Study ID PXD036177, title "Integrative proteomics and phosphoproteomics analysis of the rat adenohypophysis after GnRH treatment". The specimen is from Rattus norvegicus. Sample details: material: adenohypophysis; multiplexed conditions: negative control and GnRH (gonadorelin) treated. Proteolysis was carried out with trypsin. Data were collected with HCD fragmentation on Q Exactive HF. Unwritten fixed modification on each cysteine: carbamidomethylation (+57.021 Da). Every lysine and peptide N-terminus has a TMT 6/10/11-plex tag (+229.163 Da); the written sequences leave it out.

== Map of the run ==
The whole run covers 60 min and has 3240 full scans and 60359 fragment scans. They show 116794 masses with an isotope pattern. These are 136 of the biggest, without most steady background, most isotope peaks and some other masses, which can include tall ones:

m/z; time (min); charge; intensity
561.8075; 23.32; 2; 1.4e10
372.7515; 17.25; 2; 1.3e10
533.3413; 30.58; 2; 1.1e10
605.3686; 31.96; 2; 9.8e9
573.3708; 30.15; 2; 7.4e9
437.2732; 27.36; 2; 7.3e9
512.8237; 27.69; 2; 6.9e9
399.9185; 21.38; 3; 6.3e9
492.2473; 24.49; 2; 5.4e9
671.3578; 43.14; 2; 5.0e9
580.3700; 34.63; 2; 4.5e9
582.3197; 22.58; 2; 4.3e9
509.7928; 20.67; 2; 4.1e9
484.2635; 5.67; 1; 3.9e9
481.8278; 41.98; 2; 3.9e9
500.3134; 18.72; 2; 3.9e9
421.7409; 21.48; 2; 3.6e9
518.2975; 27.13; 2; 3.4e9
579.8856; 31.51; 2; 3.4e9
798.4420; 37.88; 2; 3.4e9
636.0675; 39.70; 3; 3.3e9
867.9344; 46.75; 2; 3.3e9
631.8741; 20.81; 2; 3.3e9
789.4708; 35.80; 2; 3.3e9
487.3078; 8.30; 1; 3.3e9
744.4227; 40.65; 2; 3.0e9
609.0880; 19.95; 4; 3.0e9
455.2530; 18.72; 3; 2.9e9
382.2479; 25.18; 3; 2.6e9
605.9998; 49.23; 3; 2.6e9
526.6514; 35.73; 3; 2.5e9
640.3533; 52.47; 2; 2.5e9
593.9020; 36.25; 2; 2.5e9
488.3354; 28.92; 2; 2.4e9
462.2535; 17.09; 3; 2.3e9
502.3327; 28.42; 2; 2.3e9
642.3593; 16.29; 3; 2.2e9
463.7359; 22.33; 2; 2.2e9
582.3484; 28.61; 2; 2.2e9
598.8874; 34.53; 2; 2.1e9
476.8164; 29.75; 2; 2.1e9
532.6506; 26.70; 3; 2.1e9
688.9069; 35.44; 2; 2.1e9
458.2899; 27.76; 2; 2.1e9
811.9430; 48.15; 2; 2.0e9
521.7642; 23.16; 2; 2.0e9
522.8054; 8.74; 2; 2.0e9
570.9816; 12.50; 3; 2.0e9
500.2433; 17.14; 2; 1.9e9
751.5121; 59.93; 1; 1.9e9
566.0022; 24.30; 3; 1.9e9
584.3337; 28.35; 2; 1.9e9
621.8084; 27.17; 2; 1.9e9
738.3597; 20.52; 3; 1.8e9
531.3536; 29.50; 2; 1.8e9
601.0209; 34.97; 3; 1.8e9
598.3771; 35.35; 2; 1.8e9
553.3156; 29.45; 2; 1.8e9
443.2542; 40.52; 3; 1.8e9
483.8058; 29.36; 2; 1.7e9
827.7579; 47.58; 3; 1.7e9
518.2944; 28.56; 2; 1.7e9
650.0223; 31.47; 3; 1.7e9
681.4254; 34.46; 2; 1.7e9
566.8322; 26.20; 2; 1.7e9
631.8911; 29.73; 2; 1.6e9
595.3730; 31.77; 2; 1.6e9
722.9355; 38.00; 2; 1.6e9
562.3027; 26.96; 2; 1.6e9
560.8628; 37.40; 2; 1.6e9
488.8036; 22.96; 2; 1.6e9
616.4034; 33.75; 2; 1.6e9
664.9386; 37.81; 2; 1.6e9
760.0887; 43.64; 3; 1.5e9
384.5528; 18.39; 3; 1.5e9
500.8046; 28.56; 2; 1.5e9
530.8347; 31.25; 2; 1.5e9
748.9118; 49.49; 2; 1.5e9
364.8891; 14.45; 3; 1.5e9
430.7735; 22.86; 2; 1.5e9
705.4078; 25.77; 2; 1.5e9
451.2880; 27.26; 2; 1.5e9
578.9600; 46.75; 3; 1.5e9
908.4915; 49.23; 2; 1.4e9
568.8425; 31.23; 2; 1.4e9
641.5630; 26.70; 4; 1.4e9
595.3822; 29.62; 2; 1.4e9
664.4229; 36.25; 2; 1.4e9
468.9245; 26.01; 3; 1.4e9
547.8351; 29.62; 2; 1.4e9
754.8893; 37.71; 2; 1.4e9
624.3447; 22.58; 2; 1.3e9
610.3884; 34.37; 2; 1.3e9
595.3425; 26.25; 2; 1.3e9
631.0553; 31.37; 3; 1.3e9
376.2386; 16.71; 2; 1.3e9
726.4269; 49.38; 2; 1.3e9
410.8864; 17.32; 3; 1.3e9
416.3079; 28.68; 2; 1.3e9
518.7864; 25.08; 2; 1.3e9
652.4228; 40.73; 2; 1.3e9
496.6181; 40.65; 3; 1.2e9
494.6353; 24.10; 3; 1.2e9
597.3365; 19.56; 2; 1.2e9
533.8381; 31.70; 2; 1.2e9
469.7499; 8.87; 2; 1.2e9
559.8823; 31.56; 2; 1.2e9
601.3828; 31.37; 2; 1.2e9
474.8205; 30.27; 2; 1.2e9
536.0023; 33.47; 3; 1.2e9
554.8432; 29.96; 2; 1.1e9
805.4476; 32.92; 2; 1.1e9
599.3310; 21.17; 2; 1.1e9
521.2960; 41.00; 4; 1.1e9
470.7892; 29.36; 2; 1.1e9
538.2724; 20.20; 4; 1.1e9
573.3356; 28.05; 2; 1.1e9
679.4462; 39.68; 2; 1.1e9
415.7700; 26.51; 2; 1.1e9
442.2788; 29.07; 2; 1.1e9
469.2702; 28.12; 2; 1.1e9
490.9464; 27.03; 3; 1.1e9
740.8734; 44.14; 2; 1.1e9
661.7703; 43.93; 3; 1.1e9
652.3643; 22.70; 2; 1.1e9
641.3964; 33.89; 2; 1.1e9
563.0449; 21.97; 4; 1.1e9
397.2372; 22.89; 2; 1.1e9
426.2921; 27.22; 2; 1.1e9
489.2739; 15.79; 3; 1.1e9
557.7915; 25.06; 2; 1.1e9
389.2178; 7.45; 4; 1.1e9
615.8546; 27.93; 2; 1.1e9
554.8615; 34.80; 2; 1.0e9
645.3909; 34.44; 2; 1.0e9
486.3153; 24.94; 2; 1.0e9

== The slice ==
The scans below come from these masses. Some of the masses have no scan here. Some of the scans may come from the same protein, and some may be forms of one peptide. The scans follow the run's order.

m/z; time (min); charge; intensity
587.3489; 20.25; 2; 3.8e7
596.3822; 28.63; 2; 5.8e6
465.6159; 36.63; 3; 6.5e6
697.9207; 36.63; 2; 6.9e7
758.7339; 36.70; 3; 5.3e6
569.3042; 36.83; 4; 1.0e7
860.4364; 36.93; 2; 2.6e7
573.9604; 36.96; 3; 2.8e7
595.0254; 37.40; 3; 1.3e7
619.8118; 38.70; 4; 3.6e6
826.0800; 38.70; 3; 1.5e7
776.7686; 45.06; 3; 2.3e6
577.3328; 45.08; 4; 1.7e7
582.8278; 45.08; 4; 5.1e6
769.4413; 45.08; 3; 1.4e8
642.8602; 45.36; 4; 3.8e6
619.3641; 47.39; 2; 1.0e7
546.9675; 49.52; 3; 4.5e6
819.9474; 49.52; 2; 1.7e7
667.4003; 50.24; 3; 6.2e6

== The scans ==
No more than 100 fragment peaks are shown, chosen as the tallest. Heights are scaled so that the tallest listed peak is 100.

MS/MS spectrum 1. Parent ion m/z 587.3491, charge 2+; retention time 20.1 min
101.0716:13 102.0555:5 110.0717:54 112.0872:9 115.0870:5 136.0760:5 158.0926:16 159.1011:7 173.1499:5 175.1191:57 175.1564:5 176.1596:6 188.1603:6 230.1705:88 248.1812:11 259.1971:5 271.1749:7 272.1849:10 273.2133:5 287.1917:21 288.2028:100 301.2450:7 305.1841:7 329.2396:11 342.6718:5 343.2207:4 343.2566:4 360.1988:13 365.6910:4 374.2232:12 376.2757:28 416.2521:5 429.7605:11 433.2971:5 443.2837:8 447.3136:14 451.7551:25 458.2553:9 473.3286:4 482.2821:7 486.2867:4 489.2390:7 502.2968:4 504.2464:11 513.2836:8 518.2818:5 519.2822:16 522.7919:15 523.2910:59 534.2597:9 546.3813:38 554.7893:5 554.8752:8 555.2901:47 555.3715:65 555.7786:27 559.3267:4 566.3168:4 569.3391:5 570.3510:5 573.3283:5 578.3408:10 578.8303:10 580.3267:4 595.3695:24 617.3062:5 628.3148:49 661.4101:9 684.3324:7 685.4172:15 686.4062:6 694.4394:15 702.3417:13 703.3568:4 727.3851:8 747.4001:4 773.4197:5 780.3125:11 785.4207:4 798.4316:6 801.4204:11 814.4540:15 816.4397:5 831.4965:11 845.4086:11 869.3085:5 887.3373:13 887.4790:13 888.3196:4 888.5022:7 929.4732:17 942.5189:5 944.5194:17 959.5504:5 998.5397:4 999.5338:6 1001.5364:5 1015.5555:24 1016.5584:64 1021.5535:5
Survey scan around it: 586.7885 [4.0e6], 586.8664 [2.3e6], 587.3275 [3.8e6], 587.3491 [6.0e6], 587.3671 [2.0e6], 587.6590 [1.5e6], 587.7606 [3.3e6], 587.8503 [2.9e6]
Leading candidate: GPEDVAK (90%)
Source protein: Isoleucine--tRNA ligase, cytoplasmic (Iars1, F1LS86)
Annotated peaks: 102.0555 (imm(E)), 230.1705 (whole tag), 259.1971 (a1), 287.1917 (b1), 376.2757 (y1), 447.3136 (y2), 513.2836 (b3), 546.3813 (y3), 578.3408 (p-H2O^2), 578.8303 (p-NH3^2), 628.3148 (b4), 661.4101 (y4), 727.3851 (b5), 773.4197 (y5-NH3)

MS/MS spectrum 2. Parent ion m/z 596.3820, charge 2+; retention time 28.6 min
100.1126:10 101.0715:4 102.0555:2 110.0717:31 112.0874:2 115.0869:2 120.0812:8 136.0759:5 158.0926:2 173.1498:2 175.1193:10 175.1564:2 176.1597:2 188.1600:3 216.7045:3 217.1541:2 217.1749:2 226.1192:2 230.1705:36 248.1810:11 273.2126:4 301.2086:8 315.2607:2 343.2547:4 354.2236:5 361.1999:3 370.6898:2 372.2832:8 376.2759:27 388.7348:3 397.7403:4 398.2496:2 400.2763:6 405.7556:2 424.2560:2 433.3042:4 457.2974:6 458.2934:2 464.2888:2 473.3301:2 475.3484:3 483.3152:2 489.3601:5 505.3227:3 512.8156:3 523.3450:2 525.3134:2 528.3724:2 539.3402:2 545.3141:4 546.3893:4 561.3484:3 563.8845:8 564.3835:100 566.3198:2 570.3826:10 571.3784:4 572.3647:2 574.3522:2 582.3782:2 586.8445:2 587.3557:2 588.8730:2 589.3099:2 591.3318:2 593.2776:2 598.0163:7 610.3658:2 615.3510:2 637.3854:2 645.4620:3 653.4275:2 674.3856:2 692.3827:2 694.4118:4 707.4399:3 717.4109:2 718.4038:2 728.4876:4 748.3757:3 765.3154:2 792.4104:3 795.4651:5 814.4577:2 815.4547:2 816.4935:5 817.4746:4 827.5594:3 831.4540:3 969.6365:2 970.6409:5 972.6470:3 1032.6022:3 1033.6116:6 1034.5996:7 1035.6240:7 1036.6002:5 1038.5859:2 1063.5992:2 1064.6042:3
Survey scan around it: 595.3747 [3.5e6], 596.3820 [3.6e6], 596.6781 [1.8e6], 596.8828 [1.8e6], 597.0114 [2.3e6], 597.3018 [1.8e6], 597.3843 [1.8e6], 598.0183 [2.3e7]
Leading candidate: AVM(ox)VAVK (90%)
Source protein: Isoleucine--tRNA ligase, cytoplasmic (Iars1, F1LS86)
Annotated peaks: 230.1705 (whole tag), 273.2126 (a1), 301.2086 (b1), 372.2832 (a2), 376.2759 (y1), 400.2763 (b2), 475.3484 (y2), 483.3152 (b3-CH4SO), 528.3724 (y3-H2O), 546.3893 (y3), 564.3835 (p-CH4SO^2), 645.4620 (y4), 653.4275 (b5-CH4SO), 717.4109 (b5), 728.4876 (y5-CH4SO), 816.4935 (b6), 827.5594 (y6-CH4SO)

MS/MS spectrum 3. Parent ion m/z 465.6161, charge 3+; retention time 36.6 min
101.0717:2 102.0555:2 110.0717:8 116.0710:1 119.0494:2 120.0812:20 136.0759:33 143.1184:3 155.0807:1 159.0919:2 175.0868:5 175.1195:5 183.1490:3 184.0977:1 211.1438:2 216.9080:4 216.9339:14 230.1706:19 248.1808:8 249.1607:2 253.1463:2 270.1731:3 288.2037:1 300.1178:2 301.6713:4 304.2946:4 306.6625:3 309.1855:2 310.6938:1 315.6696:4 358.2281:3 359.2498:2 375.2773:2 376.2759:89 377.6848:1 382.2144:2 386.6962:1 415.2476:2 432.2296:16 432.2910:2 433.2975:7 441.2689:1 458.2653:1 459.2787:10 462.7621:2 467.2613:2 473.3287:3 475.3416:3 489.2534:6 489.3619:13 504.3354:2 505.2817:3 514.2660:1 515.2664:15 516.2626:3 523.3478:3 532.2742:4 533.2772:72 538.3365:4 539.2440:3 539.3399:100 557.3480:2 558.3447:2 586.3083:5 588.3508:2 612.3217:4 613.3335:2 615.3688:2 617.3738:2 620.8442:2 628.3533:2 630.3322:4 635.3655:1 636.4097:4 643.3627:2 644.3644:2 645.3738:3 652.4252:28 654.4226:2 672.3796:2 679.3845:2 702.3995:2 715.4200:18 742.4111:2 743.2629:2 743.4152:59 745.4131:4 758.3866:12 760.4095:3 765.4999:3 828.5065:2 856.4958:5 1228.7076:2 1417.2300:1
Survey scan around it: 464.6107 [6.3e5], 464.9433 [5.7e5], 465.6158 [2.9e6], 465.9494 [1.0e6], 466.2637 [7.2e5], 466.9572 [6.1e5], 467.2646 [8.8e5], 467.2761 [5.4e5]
Leading candidate: SDTPLIYK (99%)
Source protein: Isoleucine--tRNA ligase, cytoplasmic (Iars1, F1LS86)
Annotated peaks: 136.0759 (imm(Y)), 183.1490 (int. PL-CO), 211.1438 (int. PL), 230.1706 (whole tag), 270.1731 (y2^2), 359.2498 (y1-NH3), 376.2759 (y1), 432.2296 (b2), 505.2817 (a3), 515.2664 (b3-H2O), 533.2772 (b3), 539.3399 (y2), 612.3217 (b4-H2O), 630.3322 (b4), 652.4252 (y3), 715.4200 (a5), 743.4152 (b5), 828.5065 (a6), 856.4958 (b6)

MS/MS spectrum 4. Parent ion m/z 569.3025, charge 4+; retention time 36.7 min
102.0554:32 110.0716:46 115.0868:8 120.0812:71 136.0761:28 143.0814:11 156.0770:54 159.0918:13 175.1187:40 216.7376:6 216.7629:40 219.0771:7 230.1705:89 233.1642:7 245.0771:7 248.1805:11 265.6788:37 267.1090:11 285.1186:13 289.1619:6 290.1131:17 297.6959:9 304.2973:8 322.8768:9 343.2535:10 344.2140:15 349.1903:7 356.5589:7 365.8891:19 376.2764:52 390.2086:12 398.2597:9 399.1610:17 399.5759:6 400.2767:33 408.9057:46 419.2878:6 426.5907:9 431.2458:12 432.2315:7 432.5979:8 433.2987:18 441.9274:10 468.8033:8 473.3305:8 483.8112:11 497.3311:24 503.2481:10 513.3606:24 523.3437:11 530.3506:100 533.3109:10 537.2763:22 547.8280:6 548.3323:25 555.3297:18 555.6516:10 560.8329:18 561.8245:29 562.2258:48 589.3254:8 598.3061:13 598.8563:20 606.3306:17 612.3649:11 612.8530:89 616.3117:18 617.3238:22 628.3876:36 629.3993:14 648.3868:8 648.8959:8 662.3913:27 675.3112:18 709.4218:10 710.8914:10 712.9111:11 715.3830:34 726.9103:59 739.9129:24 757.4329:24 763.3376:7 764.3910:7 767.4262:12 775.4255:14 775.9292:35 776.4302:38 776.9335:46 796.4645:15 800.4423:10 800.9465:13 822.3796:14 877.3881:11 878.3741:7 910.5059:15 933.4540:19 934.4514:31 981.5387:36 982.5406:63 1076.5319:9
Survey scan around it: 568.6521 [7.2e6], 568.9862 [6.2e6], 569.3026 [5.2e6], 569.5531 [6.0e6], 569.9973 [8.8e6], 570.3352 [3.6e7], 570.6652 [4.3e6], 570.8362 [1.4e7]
Leading candidate: LHKEEEVEFLYNEH (99%)
Source protein: Isoleucine--tRNA ligase, cytoplasmic (Iars1, F1LS86)
Annotated peaks: 102.0554 (imm(E)), 110.0716 (imm(H)), 120.0812 (imm(F)), 136.0761 (imm(Y)), 156.0770 (y1), 230.1705 (whole tag), 267.1090 (y2-H2O), 285.1186 (y2), 322.8768 (b4^3), 343.2535 (b1), 365.8891 (b5^3), 399.1610 (y3), 408.9057 (b6^3), 419.2878 (b3^2), 441.9274 (b7^3), 483.8112 (b4^2), 548.3323 (b5^2), 562.2258 (y4), 612.8530 (b6^2), 662.3913 (b7^2), 675.3112 (y5), 726.9103 (b8^2), 800.4423 (b9^2), 800.9465 (b9^2 iso1), 822.3796 (y6)

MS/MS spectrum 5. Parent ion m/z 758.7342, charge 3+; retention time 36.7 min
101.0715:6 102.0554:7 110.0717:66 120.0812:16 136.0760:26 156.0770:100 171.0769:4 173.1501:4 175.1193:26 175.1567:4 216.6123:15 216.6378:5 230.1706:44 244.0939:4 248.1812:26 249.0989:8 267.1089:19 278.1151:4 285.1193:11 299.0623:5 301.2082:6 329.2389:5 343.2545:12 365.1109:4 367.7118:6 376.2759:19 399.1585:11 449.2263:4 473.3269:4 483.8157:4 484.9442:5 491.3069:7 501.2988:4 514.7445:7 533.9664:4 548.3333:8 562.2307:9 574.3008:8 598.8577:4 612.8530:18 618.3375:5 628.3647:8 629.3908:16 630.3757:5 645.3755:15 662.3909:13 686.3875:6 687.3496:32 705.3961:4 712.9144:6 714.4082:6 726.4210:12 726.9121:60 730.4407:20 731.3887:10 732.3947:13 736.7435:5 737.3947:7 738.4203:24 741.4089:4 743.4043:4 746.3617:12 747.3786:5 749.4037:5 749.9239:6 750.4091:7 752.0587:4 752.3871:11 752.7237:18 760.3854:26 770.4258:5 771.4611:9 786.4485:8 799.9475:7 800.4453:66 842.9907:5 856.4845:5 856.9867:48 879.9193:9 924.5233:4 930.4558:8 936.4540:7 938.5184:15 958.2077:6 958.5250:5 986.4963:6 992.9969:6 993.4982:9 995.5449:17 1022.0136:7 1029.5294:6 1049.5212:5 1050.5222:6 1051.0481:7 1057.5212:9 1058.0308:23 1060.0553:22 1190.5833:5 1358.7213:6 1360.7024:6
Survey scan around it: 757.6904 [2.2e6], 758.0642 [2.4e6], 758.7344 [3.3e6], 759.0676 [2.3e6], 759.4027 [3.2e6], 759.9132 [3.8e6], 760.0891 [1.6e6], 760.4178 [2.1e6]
Same neutral mass as scan 4, in a different charge state and at about the same time. Shared peaks include scan 4's b6^2, b7^2, b8^2, b9^2, y1, y2, y3 and y4.
Leading candidate: LHKEEEVEFLYNEH (99%)
Source protein: Isoleucine--tRNA ligase, cytoplasmic (Iars1, F1LS86)
Annotated peaks: 102.0554 (imm(E)), 110.0717 (imm(H)), 120.0812 (imm(F)), 136.0760 (imm(Y)), 156.0770 (y1), 230.1706 (whole tag), 244.0939 (int. NE), 267.1089 (y2-H2O), 278.1151 (int. YN), 285.1193 (y2), 343.2545 (b1), 399.1585 (y3), 483.8157 (b4^2), 548.3333 (b5^2), 562.2307 (y4), 612.8530 (b6^2), 662.3909 (b7^2), 726.9121 (b8^2), 752.7237 (p-H2O^3), 800.4453 (b9^2), 856.9867 (b10^2), 938.5184 (b11^2), 995.5449 (b12^2), 1051.0481 (b13-H2O^2), 1060.0553 (b13^2)

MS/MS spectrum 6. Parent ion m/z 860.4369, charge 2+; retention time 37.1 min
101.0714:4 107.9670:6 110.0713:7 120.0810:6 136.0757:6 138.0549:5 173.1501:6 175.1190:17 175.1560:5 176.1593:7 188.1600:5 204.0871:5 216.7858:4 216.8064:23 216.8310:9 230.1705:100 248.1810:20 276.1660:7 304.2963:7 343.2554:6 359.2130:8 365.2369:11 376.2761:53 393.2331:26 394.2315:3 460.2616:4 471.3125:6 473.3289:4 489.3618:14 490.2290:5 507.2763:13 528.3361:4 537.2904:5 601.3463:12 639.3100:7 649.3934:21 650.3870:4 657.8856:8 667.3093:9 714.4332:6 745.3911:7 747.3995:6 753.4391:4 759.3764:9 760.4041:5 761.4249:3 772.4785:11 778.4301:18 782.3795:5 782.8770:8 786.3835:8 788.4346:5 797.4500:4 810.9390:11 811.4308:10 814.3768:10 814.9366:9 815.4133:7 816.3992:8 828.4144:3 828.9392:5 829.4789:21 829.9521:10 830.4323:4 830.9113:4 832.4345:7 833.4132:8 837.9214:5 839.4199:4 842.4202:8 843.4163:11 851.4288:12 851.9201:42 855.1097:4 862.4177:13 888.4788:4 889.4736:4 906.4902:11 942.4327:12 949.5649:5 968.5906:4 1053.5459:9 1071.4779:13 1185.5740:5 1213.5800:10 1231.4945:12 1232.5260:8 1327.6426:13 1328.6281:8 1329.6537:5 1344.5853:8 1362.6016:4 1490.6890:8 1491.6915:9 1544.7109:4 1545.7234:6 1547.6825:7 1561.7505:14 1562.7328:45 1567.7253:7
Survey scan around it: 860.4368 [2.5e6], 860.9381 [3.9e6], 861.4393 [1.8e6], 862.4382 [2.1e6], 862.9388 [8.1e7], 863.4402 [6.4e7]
Leading candidate: YNCFQECLK (99%)
Source protein: Isoleucine--tRNA ligase, cytoplasmic (Iars1, F1LS86)
Annotated peaks: 101.0714 (imm(Q)), 120.0810 (imm(F)), 136.0757 (imm(Y)), 230.1705 (whole tag), 365.2369 (a1), 376.2761 (y1), 393.2331 (b1), 489.3618 (y2), 507.2763 (b2), 639.3100 (a3), 649.3934 (y3), 667.3093 (b3), 778.4301 (y4), 786.3835 (a4), 814.3768 (b4), 851.4288 (p-H2O^2), 851.9201 (p-NH3^2), 888.4788 (y5-H2O), 889.4736 (y5-NH3), 906.4902 (y5), 942.4327 (b5), 1053.5459 (y6), 1071.4779 (b6), 1213.5800 (y7), 1231.4945 (b7), 1327.6426 (y8), 1344.5853 (b8)

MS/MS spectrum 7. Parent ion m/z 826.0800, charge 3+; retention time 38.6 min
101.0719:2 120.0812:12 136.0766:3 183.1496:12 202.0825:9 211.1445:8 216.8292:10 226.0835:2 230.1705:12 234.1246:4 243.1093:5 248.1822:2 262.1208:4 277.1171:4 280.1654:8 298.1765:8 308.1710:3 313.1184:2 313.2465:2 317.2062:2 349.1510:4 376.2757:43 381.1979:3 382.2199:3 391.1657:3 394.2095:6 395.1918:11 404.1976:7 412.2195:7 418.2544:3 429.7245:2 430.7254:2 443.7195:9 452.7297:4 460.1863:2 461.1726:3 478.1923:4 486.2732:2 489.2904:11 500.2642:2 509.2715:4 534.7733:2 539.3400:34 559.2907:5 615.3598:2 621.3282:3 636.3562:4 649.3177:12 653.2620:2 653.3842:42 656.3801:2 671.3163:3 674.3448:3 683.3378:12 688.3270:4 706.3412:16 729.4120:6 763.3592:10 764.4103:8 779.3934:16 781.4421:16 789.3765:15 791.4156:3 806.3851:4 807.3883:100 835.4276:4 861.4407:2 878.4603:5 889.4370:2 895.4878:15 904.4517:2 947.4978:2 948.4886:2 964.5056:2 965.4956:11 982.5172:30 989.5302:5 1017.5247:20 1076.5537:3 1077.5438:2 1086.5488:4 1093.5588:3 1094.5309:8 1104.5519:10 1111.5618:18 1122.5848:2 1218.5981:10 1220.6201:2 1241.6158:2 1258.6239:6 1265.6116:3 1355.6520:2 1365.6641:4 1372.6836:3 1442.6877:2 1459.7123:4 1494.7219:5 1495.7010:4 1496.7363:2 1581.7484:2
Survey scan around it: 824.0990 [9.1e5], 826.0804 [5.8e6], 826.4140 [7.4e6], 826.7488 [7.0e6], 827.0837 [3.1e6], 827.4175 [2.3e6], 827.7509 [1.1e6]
Leading candidate: STACGTPLSNFESNQNYK (99%)
Source protein: Isoleucine--tRNA ligase, cytoplasmic (Iars1, F1LS86)
Annotated peaks: 101.0719 (imm(Q)), 120.0812 (imm(F)), 136.0766 (imm(Y)), 183.1496 (int. PL-CO), 202.0825 (int. SN), 211.1445 (int. PL), 230.1705 (whole tag), 234.1246 (int. NF-CO), 243.1093 (int. NQ), 262.1208 (int. NF), 277.1171 (int. FE), 280.1654 (int. PLS-H2O), 298.1765 (int. PLS), 317.2062 (b1), 349.1510 (int. SNF), 376.2757 (y1), 391.1657 (int. NFE), 412.2195 (int. PLSN), 418.2544 (b2), 478.1923 (int. SNFE), 489.2904 (b3), 539.3400 (y2), 559.2907 (int. PLSNF), 621.3282 (a4), 636.3562 (y3-NH3), 649.3177 (b4), 653.3842 (y3), 688.3270 (b5-H2O), 706.3412 (b5), 764.4103 (y4-NH3), 779.3934 (a6), 781.4421 (y4), 789.3765 (b6-H2O), 807.3883 (b6), 835.4276 (y12^2), 878.4603 (y5-NH3), 895.4878 (y5), 904.4517 (b7), 964.5056 (y6-H2O), 965.4956 (y6-NH3), 982.5172 (y6), 989.5302 (a8), 1017.5247 (b8), 1086.5488 (b9-H2O), 1093.5588 (y7-H2O), 1094.5309 (y7-NH3), 1104.5519 (b9), 1111.5618 (y7), 1218.5981 (b10), 1241.6158 (y8-NH3), 1258.6239 (y8), 1355.6520 (y9-NH3), 1365.6641 (b11), 1372.6836 (y9), 1442.6877 (y10-NH3), 1459.7123 (y10), 1494.7219 (b12), 1581.7484 (b13)

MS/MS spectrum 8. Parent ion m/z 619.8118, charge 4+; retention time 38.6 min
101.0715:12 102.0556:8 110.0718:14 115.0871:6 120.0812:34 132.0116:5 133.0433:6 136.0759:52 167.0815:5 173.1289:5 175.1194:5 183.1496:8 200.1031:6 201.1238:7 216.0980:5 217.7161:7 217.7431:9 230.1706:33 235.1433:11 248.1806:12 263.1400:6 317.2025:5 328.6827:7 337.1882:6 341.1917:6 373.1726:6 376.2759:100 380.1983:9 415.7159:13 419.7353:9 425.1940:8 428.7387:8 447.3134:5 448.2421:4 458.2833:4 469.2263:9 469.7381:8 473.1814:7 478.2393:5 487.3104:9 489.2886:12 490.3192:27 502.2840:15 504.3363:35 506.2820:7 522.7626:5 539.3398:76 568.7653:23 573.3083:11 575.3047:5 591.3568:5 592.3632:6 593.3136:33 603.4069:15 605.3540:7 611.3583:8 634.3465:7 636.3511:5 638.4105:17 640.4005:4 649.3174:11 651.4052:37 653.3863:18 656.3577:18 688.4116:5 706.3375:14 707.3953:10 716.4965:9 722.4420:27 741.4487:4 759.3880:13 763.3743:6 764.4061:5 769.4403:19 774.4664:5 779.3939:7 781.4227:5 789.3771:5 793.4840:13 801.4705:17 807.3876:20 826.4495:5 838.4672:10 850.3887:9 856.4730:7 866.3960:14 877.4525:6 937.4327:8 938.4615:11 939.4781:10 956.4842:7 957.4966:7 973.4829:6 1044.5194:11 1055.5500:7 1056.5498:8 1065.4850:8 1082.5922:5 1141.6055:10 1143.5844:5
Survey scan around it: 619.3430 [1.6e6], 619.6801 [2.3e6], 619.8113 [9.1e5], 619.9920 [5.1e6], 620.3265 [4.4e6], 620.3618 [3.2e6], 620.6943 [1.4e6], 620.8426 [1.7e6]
The same neutral mass as scan 7, at another charge and at about the same time. The peaks in common include that scan's b1, b3, b4, b5, b6, y1, y2 and y3.
Leading candidate: STACGTPLSNFESNQNYK (99%)
Source protein: Isoleucine--tRNA ligase, cytoplasmic (Iars1, F1LS86)
Annotated peaks: 101.0715 (imm(Q)), 102.0556 (imm(E)), 120.0812 (imm(F)), 133.0433 (imm(C(cam))), 136.0759 (imm(Y)), 230.1706 (whole tag), 317.2025 (b1), 376.2759 (y1), 448.2421 (y5^2), 489.2886 (b3), 539.3398 (y2), 636.3511 (y3-NH3), 649.3174 (b4), 653.3863 (y3), 706.3375 (b5), 779.3939 (a6), 789.3771 (b6-H2O), 807.3876 (b6)

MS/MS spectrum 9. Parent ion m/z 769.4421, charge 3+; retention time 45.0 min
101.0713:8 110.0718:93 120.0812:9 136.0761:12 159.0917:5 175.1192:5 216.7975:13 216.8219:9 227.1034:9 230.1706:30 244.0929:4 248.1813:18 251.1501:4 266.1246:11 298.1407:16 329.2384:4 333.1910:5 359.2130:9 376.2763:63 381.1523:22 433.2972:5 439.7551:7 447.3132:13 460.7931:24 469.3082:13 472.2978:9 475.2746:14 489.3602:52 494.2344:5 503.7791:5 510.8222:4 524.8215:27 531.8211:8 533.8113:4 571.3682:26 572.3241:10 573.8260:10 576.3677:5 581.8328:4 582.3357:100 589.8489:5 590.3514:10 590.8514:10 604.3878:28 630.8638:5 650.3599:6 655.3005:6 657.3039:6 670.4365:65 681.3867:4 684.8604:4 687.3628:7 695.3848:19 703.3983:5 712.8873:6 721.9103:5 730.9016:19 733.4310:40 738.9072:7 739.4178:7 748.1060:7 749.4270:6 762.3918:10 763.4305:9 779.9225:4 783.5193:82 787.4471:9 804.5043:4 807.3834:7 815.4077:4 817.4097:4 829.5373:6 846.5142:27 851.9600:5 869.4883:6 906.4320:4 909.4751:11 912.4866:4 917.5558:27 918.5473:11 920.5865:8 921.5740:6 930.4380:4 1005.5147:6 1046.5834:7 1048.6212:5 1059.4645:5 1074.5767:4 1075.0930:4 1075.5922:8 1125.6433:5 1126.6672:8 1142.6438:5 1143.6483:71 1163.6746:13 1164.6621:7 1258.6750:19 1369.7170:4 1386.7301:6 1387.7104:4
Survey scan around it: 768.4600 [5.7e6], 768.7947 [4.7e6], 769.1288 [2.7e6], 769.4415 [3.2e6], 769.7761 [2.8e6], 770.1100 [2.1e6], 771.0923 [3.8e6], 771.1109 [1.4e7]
Leading candidate: EIVVIHQDPEALEDIK (99%)
Source protein: Isoleucine--tRNA ligase, cytoplasmic (Iars1, F1LS86)
Annotated peaks: 101.0713 (imm(Q)), 110.0718 (imm(H)), 227.1034 (int. PE), 230.1706 (whole tag), 244.0929 (int. QD), 251.1501 (int. IH), 266.1246 (int. HQ), 298.1407 (int. PEA), 359.2130 (b1), 376.2763 (y1), 381.1523 (int. HQD), 460.7931 (b6^2), 472.2978 (b2), 489.3602 (y2), 494.2344 (int. IHQD), 524.8215 (b7^2), 571.3682 (b3), 572.3241 (y8^2), 573.8260 (b8-NH3^2), 582.3357 (b8^2), 604.3878 (y3), 630.8638 (b9^2), 670.4365 (b4), 684.8604 (y10-H2O^2), 695.3848 (b10^2), 730.9016 (b11^2), 733.4310 (y4), 762.3918 (y11^2), 763.4305 (p-H2O^3), 783.5193 (b5), 787.4471 (b12^2), 846.5142 (y5), 851.9600 (b13^2), 909.4751 (b14^2), 917.5558 (y6), 920.5865 (b6), 1046.5834 (y7), 1125.6433 (y8-H2O), 1143.6483 (y8), 1163.6746 (b8), 1258.6750 (y9), 1369.7170 (y10-NH3), 1386.7301 (y10)

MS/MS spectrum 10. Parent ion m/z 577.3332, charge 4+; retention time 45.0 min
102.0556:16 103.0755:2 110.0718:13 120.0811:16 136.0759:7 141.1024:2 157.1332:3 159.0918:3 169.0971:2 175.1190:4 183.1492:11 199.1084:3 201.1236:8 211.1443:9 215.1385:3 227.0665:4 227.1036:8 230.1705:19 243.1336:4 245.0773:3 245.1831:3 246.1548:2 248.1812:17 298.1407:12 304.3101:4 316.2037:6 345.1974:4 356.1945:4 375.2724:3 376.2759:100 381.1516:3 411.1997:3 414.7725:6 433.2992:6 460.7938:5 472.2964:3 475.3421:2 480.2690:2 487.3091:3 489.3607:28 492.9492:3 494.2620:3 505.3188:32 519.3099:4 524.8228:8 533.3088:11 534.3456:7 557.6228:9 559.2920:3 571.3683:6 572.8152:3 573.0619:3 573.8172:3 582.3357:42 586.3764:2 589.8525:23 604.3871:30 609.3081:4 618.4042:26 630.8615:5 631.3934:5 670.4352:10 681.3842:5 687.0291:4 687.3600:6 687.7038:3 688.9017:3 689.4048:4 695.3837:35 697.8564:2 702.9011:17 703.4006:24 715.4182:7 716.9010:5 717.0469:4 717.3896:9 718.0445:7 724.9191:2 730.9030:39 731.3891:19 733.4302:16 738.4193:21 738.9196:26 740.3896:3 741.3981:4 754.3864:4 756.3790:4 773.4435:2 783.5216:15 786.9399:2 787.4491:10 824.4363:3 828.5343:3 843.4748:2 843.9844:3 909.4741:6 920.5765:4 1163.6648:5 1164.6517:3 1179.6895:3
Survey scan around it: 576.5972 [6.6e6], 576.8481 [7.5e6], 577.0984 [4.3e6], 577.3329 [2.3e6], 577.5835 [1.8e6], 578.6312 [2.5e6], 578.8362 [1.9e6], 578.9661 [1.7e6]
Same neutral mass as scan 9, in a different charge state and at about the same time. Shared peaks include scan 9's b10^2, b11^2, b12^2, b14^2, y1, y2, y3 and y4.
Leading candidate: EIVVIHQDPEALEDIK (99%)
Source protein: Isoleucine--tRNA ligase, cytoplasmic (Iars1, F1LS86)
Annotated peaks: 102.0556 (imm(E)), 110.0718 (imm(H)), 199.1084 (int. PE-CO), 215.1385 (int. LE-CO), 227.0665 (int. ED-H2O), 227.1036 (int. PE), 230.1705 (whole tag), 243.1336 (int. LE), 245.0773 (int. ED), 245.1831 (y2^2), 298.1407 (int. PEA), 376.2759 (y1), 381.1516 (int. HQD), 460.7938 (b6^2), 472.2964 (b2), 489.3607 (y2), 524.8228 (b7^2), 571.3683 (b3), 573.8172 (b8-NH3^2), 582.3357 (b8^2), 586.3764 (y3-H2O), 604.3871 (y3), 630.8615 (b9^2), 670.4352 (b4), 695.3837 (b10^2), 715.4182 (y4-H2O), 730.9030 (b11^2), 733.4302 (y4), 783.5216 (b5), 787.4491 (b12^2), 909.4741 (b14^2), 920.5765 (b6), 1163.6648 (b8)

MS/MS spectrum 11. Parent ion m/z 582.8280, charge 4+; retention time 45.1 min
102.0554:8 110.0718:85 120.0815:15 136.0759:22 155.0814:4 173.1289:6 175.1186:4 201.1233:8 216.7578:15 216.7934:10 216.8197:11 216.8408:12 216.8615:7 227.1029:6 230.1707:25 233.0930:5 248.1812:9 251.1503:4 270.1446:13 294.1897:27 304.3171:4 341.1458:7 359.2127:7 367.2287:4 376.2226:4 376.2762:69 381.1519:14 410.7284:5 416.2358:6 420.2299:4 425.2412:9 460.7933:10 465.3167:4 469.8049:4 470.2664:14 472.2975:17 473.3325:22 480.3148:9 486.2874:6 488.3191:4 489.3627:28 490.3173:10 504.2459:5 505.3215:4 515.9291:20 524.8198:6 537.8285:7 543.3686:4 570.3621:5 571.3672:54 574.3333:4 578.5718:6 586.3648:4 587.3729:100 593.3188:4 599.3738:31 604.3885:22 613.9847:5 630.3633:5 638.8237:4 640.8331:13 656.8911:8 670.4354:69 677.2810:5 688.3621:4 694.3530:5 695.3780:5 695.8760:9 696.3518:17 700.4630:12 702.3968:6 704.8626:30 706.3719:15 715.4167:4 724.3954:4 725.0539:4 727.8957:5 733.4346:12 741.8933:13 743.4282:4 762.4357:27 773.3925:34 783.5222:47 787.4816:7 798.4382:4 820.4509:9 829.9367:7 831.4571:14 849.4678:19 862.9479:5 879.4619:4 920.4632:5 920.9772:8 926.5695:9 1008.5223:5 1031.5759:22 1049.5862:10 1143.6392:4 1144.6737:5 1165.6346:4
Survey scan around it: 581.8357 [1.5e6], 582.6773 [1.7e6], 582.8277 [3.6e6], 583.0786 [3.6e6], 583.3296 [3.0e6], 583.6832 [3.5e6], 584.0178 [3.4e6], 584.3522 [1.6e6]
Compared with scan 9, this peptide measures about 21.98 Da heavier. The peaks in common include scan 9's b5, b6^2, b7^2, y1, y2, y3, y4 and y8. Moved by the same mass, divided by the ion's charge: scan 9's b8^2 to 593.3188, b10^2 to 706.3719, b11^2 to 741.8933, b12^2 to 798.4382, b13^2 to 862.9479.
Leading candidate: EIVVIHQDPEALEDIK with a sodium ion in place of a proton (+21.982 Da); the site is not settled (90%)
Source protein: Isoleucine--tRNA ligase, cytoplasmic (Iars1, F1LS86)
Annotated peaks: 102.0554 (imm(E)), 110.0718 (imm(H)), 227.1029 (int. PE), 230.1707 (whole tag), 251.1503 (int. IH), 359.2127 (b1), 376.2762 (y1), 460.7933 (b6^2), 472.2975 (b2), 489.3627 (y2), 515.9291 (y11^3), 524.8198 (b7^2), 543.3686 (a3), 571.3672 (b3), 578.5718 (p-NH3^4), 593.3188 (b8^2), 604.3885 (y3), 640.8331 (y9^2), 670.4354 (b4), 696.3518 (y10-NH3^2), 704.8626 (y10^2), 706.3719 (b10^2), 715.4167 (y4-H2O), 733.4346 (y4), 741.8933 (b11^2), 773.3925 (y11^2), 783.5222 (b5), 798.4382 (b12^2), 829.9367 (y12^2), 862.9479 (b13^2), 879.4619 (y13^2), 920.4632 (b14^2), 1143.6392 (y8)

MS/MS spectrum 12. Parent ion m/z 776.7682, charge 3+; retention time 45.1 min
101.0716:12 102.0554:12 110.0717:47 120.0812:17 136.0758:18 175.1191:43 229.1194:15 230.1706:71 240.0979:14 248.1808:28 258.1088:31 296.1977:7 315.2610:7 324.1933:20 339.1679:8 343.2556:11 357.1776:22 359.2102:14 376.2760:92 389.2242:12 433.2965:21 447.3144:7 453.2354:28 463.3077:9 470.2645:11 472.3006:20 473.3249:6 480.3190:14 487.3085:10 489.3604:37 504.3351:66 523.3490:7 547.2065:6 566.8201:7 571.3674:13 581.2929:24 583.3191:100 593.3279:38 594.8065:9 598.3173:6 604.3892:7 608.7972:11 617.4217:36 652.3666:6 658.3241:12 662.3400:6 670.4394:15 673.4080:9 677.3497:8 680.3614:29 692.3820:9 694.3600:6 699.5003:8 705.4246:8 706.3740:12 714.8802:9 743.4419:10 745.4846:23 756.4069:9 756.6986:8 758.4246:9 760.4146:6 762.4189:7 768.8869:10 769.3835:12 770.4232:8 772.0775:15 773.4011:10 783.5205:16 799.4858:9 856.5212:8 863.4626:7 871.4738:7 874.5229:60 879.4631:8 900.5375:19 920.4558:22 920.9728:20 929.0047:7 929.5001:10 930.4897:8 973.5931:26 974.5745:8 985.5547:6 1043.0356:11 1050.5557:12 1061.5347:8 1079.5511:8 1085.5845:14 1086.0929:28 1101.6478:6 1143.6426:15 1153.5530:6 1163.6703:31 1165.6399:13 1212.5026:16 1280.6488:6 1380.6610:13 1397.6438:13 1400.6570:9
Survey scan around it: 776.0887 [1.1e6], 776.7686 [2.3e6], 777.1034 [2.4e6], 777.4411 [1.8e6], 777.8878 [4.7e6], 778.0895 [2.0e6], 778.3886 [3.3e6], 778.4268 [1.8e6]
The same neutral mass as scan 11, at another charge and at about the same time. A modification may sit on another residue here, which would move the fragments between the two sites. The peaks in common include scan 11's b4, b5, b14^2, y1, y2, y3, y11^2 and y13^2.
Leading candidate: EIVVIHQDPEALEDIK and a sodium ion in place of a proton (+21.982 Da), position not fixed by the fragments (90%)
Source protein: Isoleucine--tRNA ligase, cytoplasmic (Iars1, F1LS86)
Annotated peaks: 101.0716 (imm(Q)), 102.0554 (imm(E)), 110.0717 (imm(H)), 230.1706 (whole tag), 359.2102 (b1), 376.2760 (y1), 470.2645 (y6^2), 472.3006 (b2), 489.3604 (y2), 571.3674 (b3), 583.3191 (y8^2), 604.3892 (y3), 670.4394 (b4), 773.4011 (y11^2), 783.5205 (b5), 879.4631 (y13^2), 920.4558 (b14^2), 929.0047 (y14^2), 929.5001 (y14^2 iso1), 985.5547 (y15^2), 1050.5557 (y7-H2O), 1163.6703 (b8), 1165.6399 (y8), 1280.6488 (y9)

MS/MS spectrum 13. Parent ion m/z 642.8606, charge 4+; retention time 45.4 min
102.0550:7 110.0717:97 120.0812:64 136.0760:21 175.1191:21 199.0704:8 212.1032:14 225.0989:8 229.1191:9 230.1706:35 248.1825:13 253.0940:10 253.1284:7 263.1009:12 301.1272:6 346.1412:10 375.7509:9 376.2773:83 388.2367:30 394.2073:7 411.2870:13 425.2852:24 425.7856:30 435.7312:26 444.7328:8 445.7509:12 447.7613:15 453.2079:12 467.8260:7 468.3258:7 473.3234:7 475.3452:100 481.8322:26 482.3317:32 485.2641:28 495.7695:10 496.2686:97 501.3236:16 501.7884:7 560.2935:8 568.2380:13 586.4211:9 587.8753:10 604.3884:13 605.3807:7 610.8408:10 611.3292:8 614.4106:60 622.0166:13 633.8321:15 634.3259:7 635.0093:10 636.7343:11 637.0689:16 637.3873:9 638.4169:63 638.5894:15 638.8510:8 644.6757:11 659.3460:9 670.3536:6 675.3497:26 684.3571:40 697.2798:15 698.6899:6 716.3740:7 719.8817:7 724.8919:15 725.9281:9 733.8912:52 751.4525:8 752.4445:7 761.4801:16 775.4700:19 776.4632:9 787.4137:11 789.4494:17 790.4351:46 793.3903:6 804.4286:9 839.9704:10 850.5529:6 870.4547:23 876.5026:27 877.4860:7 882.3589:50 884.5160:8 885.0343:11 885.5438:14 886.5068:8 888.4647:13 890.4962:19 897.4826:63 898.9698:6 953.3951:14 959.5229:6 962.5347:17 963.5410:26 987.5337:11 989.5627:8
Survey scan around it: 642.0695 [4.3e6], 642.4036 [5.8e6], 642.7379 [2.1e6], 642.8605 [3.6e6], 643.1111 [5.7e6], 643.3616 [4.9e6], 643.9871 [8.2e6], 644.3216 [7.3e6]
Leading candidate: CKEN(deam)GAFTVLVDHYVK (98%)
Source protein: Isoleucine--tRNA ligase, cytoplasmic (Iars1, F1LS86)
Annotated peaks: 102.0550 (imm(E)), 110.0717 (imm(H)), 120.0812 (imm(F)), 136.0760 (imm(Y)), 225.0989 (int. DH-CO), 230.1706 (whole tag), 253.0940 (int. DH), 376.2773 (y1), 388.2367 (y4^2), 445.7509 (y5^2), 475.3452 (y2), 496.2686 (b4^2), 560.2935 (b6^2), 633.8321 (b7^2), 675.3497 (b8-H2O^2), 684.3571 (b8^2), 724.8919 (b9-H2O^2), 733.8912 (b9^2), 775.4700 (y4), 789.4494 (y12^2), 790.4351 (b10^2), 839.9704 (b11^2), 876.5026 (b3), 890.4962 (y5), 897.4826 (b12^2), 989.5627 (y6)

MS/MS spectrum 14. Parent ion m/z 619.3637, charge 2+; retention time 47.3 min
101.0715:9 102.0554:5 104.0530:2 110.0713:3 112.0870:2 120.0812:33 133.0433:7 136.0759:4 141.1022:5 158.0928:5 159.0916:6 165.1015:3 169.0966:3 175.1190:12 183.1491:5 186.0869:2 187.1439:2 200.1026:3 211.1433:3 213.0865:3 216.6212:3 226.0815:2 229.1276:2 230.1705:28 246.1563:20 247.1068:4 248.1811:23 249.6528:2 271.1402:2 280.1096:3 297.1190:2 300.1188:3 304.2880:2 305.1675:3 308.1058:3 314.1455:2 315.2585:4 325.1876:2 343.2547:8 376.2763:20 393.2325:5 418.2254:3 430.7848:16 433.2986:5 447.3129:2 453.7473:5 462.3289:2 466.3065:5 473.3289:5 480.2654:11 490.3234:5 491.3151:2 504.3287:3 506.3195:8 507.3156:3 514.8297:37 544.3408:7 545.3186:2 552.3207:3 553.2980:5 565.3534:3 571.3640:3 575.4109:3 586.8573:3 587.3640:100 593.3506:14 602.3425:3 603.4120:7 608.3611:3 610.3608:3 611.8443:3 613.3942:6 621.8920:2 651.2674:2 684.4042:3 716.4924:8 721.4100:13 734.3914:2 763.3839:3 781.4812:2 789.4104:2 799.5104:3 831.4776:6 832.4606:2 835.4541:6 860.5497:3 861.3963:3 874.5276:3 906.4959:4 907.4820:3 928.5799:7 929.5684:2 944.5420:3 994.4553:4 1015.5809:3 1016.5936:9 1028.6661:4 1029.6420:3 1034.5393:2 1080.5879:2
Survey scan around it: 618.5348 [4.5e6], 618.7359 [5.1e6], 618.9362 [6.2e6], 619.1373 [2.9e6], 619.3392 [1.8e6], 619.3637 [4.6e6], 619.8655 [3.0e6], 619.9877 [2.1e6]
Leading candidate: LFILM(ox)EAR (99%)
Source protein: Isoleucine--tRNA ligase, cytoplasmic (Iars1, F1LS86)
Annotated peaks: 102.0554 (imm(E)), 104.0530 (imm(M)), 112.0870 (imm(R-NH3)), 120.0812 (imm(F)), 158.0928 (y1-NH3), 175.1190 (y1), 229.1276 (y2-NH3), 230.1705 (whole tag), 246.1563 (y2), 315.2585 (a1), 343.2547 (b1), 462.3289 (a2), 490.3234 (b2), 575.4109 (a3), 587.3640 (p-CH4SO^2), 603.4120 (b3), 610.3608 (p-H2O^2), 684.4042 (y6-CH4SO), 716.4924 (b4), 831.4776 (y7-CH4SO)

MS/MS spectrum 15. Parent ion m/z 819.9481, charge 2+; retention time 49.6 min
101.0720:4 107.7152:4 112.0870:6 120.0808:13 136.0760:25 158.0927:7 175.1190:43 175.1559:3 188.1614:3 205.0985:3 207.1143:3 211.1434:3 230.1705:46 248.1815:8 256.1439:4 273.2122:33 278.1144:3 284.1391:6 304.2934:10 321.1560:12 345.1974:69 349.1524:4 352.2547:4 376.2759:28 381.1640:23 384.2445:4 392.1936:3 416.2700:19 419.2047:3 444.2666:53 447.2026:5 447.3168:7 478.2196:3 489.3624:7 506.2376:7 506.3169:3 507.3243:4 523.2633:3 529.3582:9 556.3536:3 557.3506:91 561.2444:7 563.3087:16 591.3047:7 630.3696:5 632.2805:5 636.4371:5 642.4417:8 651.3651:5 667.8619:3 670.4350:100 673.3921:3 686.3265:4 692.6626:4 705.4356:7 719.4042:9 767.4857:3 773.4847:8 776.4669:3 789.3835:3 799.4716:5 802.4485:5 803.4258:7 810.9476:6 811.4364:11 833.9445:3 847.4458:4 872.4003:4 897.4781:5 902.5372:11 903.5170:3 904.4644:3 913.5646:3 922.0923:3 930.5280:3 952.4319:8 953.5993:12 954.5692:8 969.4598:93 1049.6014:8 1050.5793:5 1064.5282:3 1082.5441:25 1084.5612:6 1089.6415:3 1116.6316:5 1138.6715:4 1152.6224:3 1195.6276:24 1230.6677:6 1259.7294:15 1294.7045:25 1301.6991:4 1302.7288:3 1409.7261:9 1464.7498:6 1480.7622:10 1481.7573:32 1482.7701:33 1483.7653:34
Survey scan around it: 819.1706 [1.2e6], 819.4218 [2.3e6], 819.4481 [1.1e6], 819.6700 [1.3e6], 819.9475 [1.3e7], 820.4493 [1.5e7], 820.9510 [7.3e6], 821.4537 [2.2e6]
Leading candidate: DVLLPWYNAYR (99%)
Source protein: Isoleucine--tRNA ligase, cytoplasmic (Iars1, F1LS86)
Annotated peaks: 112.0870 (imm(R-NH3)), 136.0760 (imm(Y)), 158.0927 (y1-NH3), 175.1190 (y1), 211.1434 (int. LP), 230.1705 (whole tag), 256.1439 (int. PW-CO), 278.1144 (int. YN), 284.1391 (int. PW), 321.1560 (y2-NH3), 345.1974 (b1), 349.1524 (int. YNA), 392.1936 (y3-NH3), 416.2700 (a2), 444.2666 (b2), 447.2026 (int. PWY), 506.2376 (y4-NH3), 523.2633 (y4), 529.3582 (a3), 557.3506 (b3), 561.2444 (int. PWYN), 632.2805 (int. PWYNA), 642.4417 (a4), 670.4350 (b4), 686.3265 (y5), 767.4857 (b5), 810.9476 (p-H2O^2), 811.4364 (p-NH3^2), 872.4003 (y6), 952.4319 (y7-NH3), 969.4598 (y7), 1082.5441 (y8), 1116.6316 (b7), 1195.6276 (y9), 1230.6677 (b8), 1294.7045 (y10), 1301.6991 (b9)

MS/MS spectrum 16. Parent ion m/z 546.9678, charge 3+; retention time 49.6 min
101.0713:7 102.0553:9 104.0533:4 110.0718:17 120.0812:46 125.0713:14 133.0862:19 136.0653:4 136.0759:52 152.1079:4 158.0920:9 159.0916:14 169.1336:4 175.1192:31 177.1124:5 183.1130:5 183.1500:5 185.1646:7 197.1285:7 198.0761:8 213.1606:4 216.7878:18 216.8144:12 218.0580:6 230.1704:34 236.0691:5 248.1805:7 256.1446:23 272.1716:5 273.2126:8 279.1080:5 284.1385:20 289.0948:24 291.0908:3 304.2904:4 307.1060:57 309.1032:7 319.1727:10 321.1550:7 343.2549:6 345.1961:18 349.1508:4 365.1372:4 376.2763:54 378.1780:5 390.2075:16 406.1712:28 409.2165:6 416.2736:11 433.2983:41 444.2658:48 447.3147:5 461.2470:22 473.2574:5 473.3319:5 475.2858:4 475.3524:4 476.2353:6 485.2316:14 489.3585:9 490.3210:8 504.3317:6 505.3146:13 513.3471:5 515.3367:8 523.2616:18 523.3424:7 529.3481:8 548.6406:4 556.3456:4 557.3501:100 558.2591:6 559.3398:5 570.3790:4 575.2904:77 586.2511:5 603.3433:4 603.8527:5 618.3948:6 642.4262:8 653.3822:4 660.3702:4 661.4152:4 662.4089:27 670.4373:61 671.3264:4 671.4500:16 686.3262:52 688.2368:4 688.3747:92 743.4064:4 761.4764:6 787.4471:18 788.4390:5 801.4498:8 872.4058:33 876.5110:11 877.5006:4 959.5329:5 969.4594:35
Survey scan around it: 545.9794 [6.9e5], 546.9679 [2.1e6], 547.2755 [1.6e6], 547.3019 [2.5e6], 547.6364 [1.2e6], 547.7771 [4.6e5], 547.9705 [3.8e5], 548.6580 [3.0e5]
Same neutral mass as scan 15, in a different charge state and at about the same time. Shared peaks include that scan's b2, b3, b4, y1, y4, y5, y6 and y7.
Leading candidate: DVLLPWYNAYR (99%)
Source protein: Isoleucine--tRNA ligase, cytoplasmic (Iars1, F1LS86)
Annotated peaks: 136.0759 (imm(Y)), 158.0920 (y1-NH3), 159.0916 (imm(W)), 175.1192 (y1), 230.1704 (whole tag), 321.1550 (y2-NH3), 345.1961 (b1), 349.1508 (int. YNA), 409.2165 (y3), 416.2736 (a2), 444.2658 (b2), 485.2316 (y7^2), 523.2616 (y4), 557.3501 (b3), 670.4373 (b4), 686.3262 (y5), 872.4058 (y6), 969.4594 (y7)

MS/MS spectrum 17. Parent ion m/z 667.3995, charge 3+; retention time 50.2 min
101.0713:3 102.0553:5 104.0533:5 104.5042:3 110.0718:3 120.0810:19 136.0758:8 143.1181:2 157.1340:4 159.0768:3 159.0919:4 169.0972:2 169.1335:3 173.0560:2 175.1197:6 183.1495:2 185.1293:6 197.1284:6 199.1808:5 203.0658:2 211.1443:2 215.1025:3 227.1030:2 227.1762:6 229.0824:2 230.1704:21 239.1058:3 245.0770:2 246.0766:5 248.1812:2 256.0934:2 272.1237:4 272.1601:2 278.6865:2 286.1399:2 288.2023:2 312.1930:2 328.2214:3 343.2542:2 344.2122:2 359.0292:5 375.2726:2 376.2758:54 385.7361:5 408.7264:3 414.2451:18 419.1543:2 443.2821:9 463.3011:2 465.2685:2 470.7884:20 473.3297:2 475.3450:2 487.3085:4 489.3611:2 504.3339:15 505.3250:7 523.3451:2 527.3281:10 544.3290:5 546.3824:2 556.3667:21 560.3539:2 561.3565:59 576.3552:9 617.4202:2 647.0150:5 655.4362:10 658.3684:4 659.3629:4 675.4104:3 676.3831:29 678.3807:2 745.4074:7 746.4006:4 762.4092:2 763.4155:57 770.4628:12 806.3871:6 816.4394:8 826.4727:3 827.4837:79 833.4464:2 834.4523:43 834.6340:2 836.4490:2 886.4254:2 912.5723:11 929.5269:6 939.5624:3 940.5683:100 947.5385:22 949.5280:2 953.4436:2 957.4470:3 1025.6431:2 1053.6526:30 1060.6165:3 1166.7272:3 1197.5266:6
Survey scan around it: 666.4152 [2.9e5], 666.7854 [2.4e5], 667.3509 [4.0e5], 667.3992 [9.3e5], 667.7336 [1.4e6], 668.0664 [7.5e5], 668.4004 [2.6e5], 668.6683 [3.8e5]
Leading candidate: NVIVN(deam)GLILASDGQK (99%)
Source protein: Isoleucine--tRNA ligase, cytoplasmic (Iars1, F1LS86)
Annotated peaks: 101.0713 (imm(Q)), 157.1340 (int. LA-CO), 159.0768 (int. AS), 173.0560 (int. N(deam)G), 185.1293 (int. LA), 199.1808 (int. LI-CO), 203.0658 (int. SD), 215.1025 (int. VN(deam)), 227.1762 (int. LI), 230.1704 (whole tag), 272.1237 (int. VN(deam)G), 272.1601 (int. LAS), 286.1399 (int. N(deam)GL), 344.2122 (b1), 376.2758 (y1), 408.7264 (y6-H2O^2), 443.2821 (b2), 465.2685 (y7-H2O^2), 487.3085 (y2-NH3), 504.3339 (y2), 544.3290 (y3-NH3), 556.3667 (b3), 561.3565 (y3), 655.4362 (b4), 658.3684 (y4-H2O), 659.3629 (y4-NH3), 676.3831 (y4), 745.4074 (y5-H2O), 763.4155 (y5), 770.4628 (b5), 816.4394 (y6-H2O), 827.4837 (b6), 834.4523 (y6), 912.5723 (a7), 929.5269 (y7-H2O), 940.5683 (b7), 947.5385 (y7), 1053.6526 (b8), 1060.6165 (y8), 1166.7272 (b9)

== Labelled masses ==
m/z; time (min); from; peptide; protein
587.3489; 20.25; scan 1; GPEDVAK; Iars1
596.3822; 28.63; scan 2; AVM(ox)VAVK; Iars1
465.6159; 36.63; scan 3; SDTPLIYK; Iars1
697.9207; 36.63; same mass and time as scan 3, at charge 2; SDTPLIYK; Iars1
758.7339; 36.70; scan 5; LHKEEEVEFLYNEH; Iars1
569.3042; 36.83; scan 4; LHKEEEVEFLYNEH; Iars1
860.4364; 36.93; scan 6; YNCFQECLK; Iars1
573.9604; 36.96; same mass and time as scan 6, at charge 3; YNCFQECLK; Iars1
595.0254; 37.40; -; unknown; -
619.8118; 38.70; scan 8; STACGTPLSNFESNQNYK; Iars1
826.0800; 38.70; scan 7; STACGTPLSNFESNQNYK; Iars1
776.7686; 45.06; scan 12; EIVVIHQDPEALEDIK with a sodium ion in place of a proton (+21.982 Da) (unlocalised); Iars1
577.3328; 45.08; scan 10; EIVVIHQDPEALEDIK; Iars1
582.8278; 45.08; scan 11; EIVVIHQDPEALEDIK with a sodium ion in place of a proton (+21.982 Da) (unlocalised); Iars1
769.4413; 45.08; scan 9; EIVVIHQDPEALEDIK; Iars1
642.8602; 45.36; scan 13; CKEN(deam)GAFTVLVDHYVK; Iars1
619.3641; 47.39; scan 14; LFILM(ox)EAR; Iars1
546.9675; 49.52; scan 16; DVLLPWYNAYR; Iars1
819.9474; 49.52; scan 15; DVLLPWYNAYR; Iars1
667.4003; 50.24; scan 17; NVIVN(deam)GLILASDGQK; Iars1

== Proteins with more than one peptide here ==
- Scans 1, 2, 3, 4, 5, 6, 7, 8, 9, 10, 11, 12, 13, 14, 15, 16 and 17: 11 peptides of Isoleucine--tRNA ligase, cytoplasmic (Iars1, F1LS86). These scans cover residues 25-33, 104-110, 182-199, 255-262, 299-314, 403-410, 586-600, 651-661, 670-683, 849-864 and 911-917 of its 1262 residues.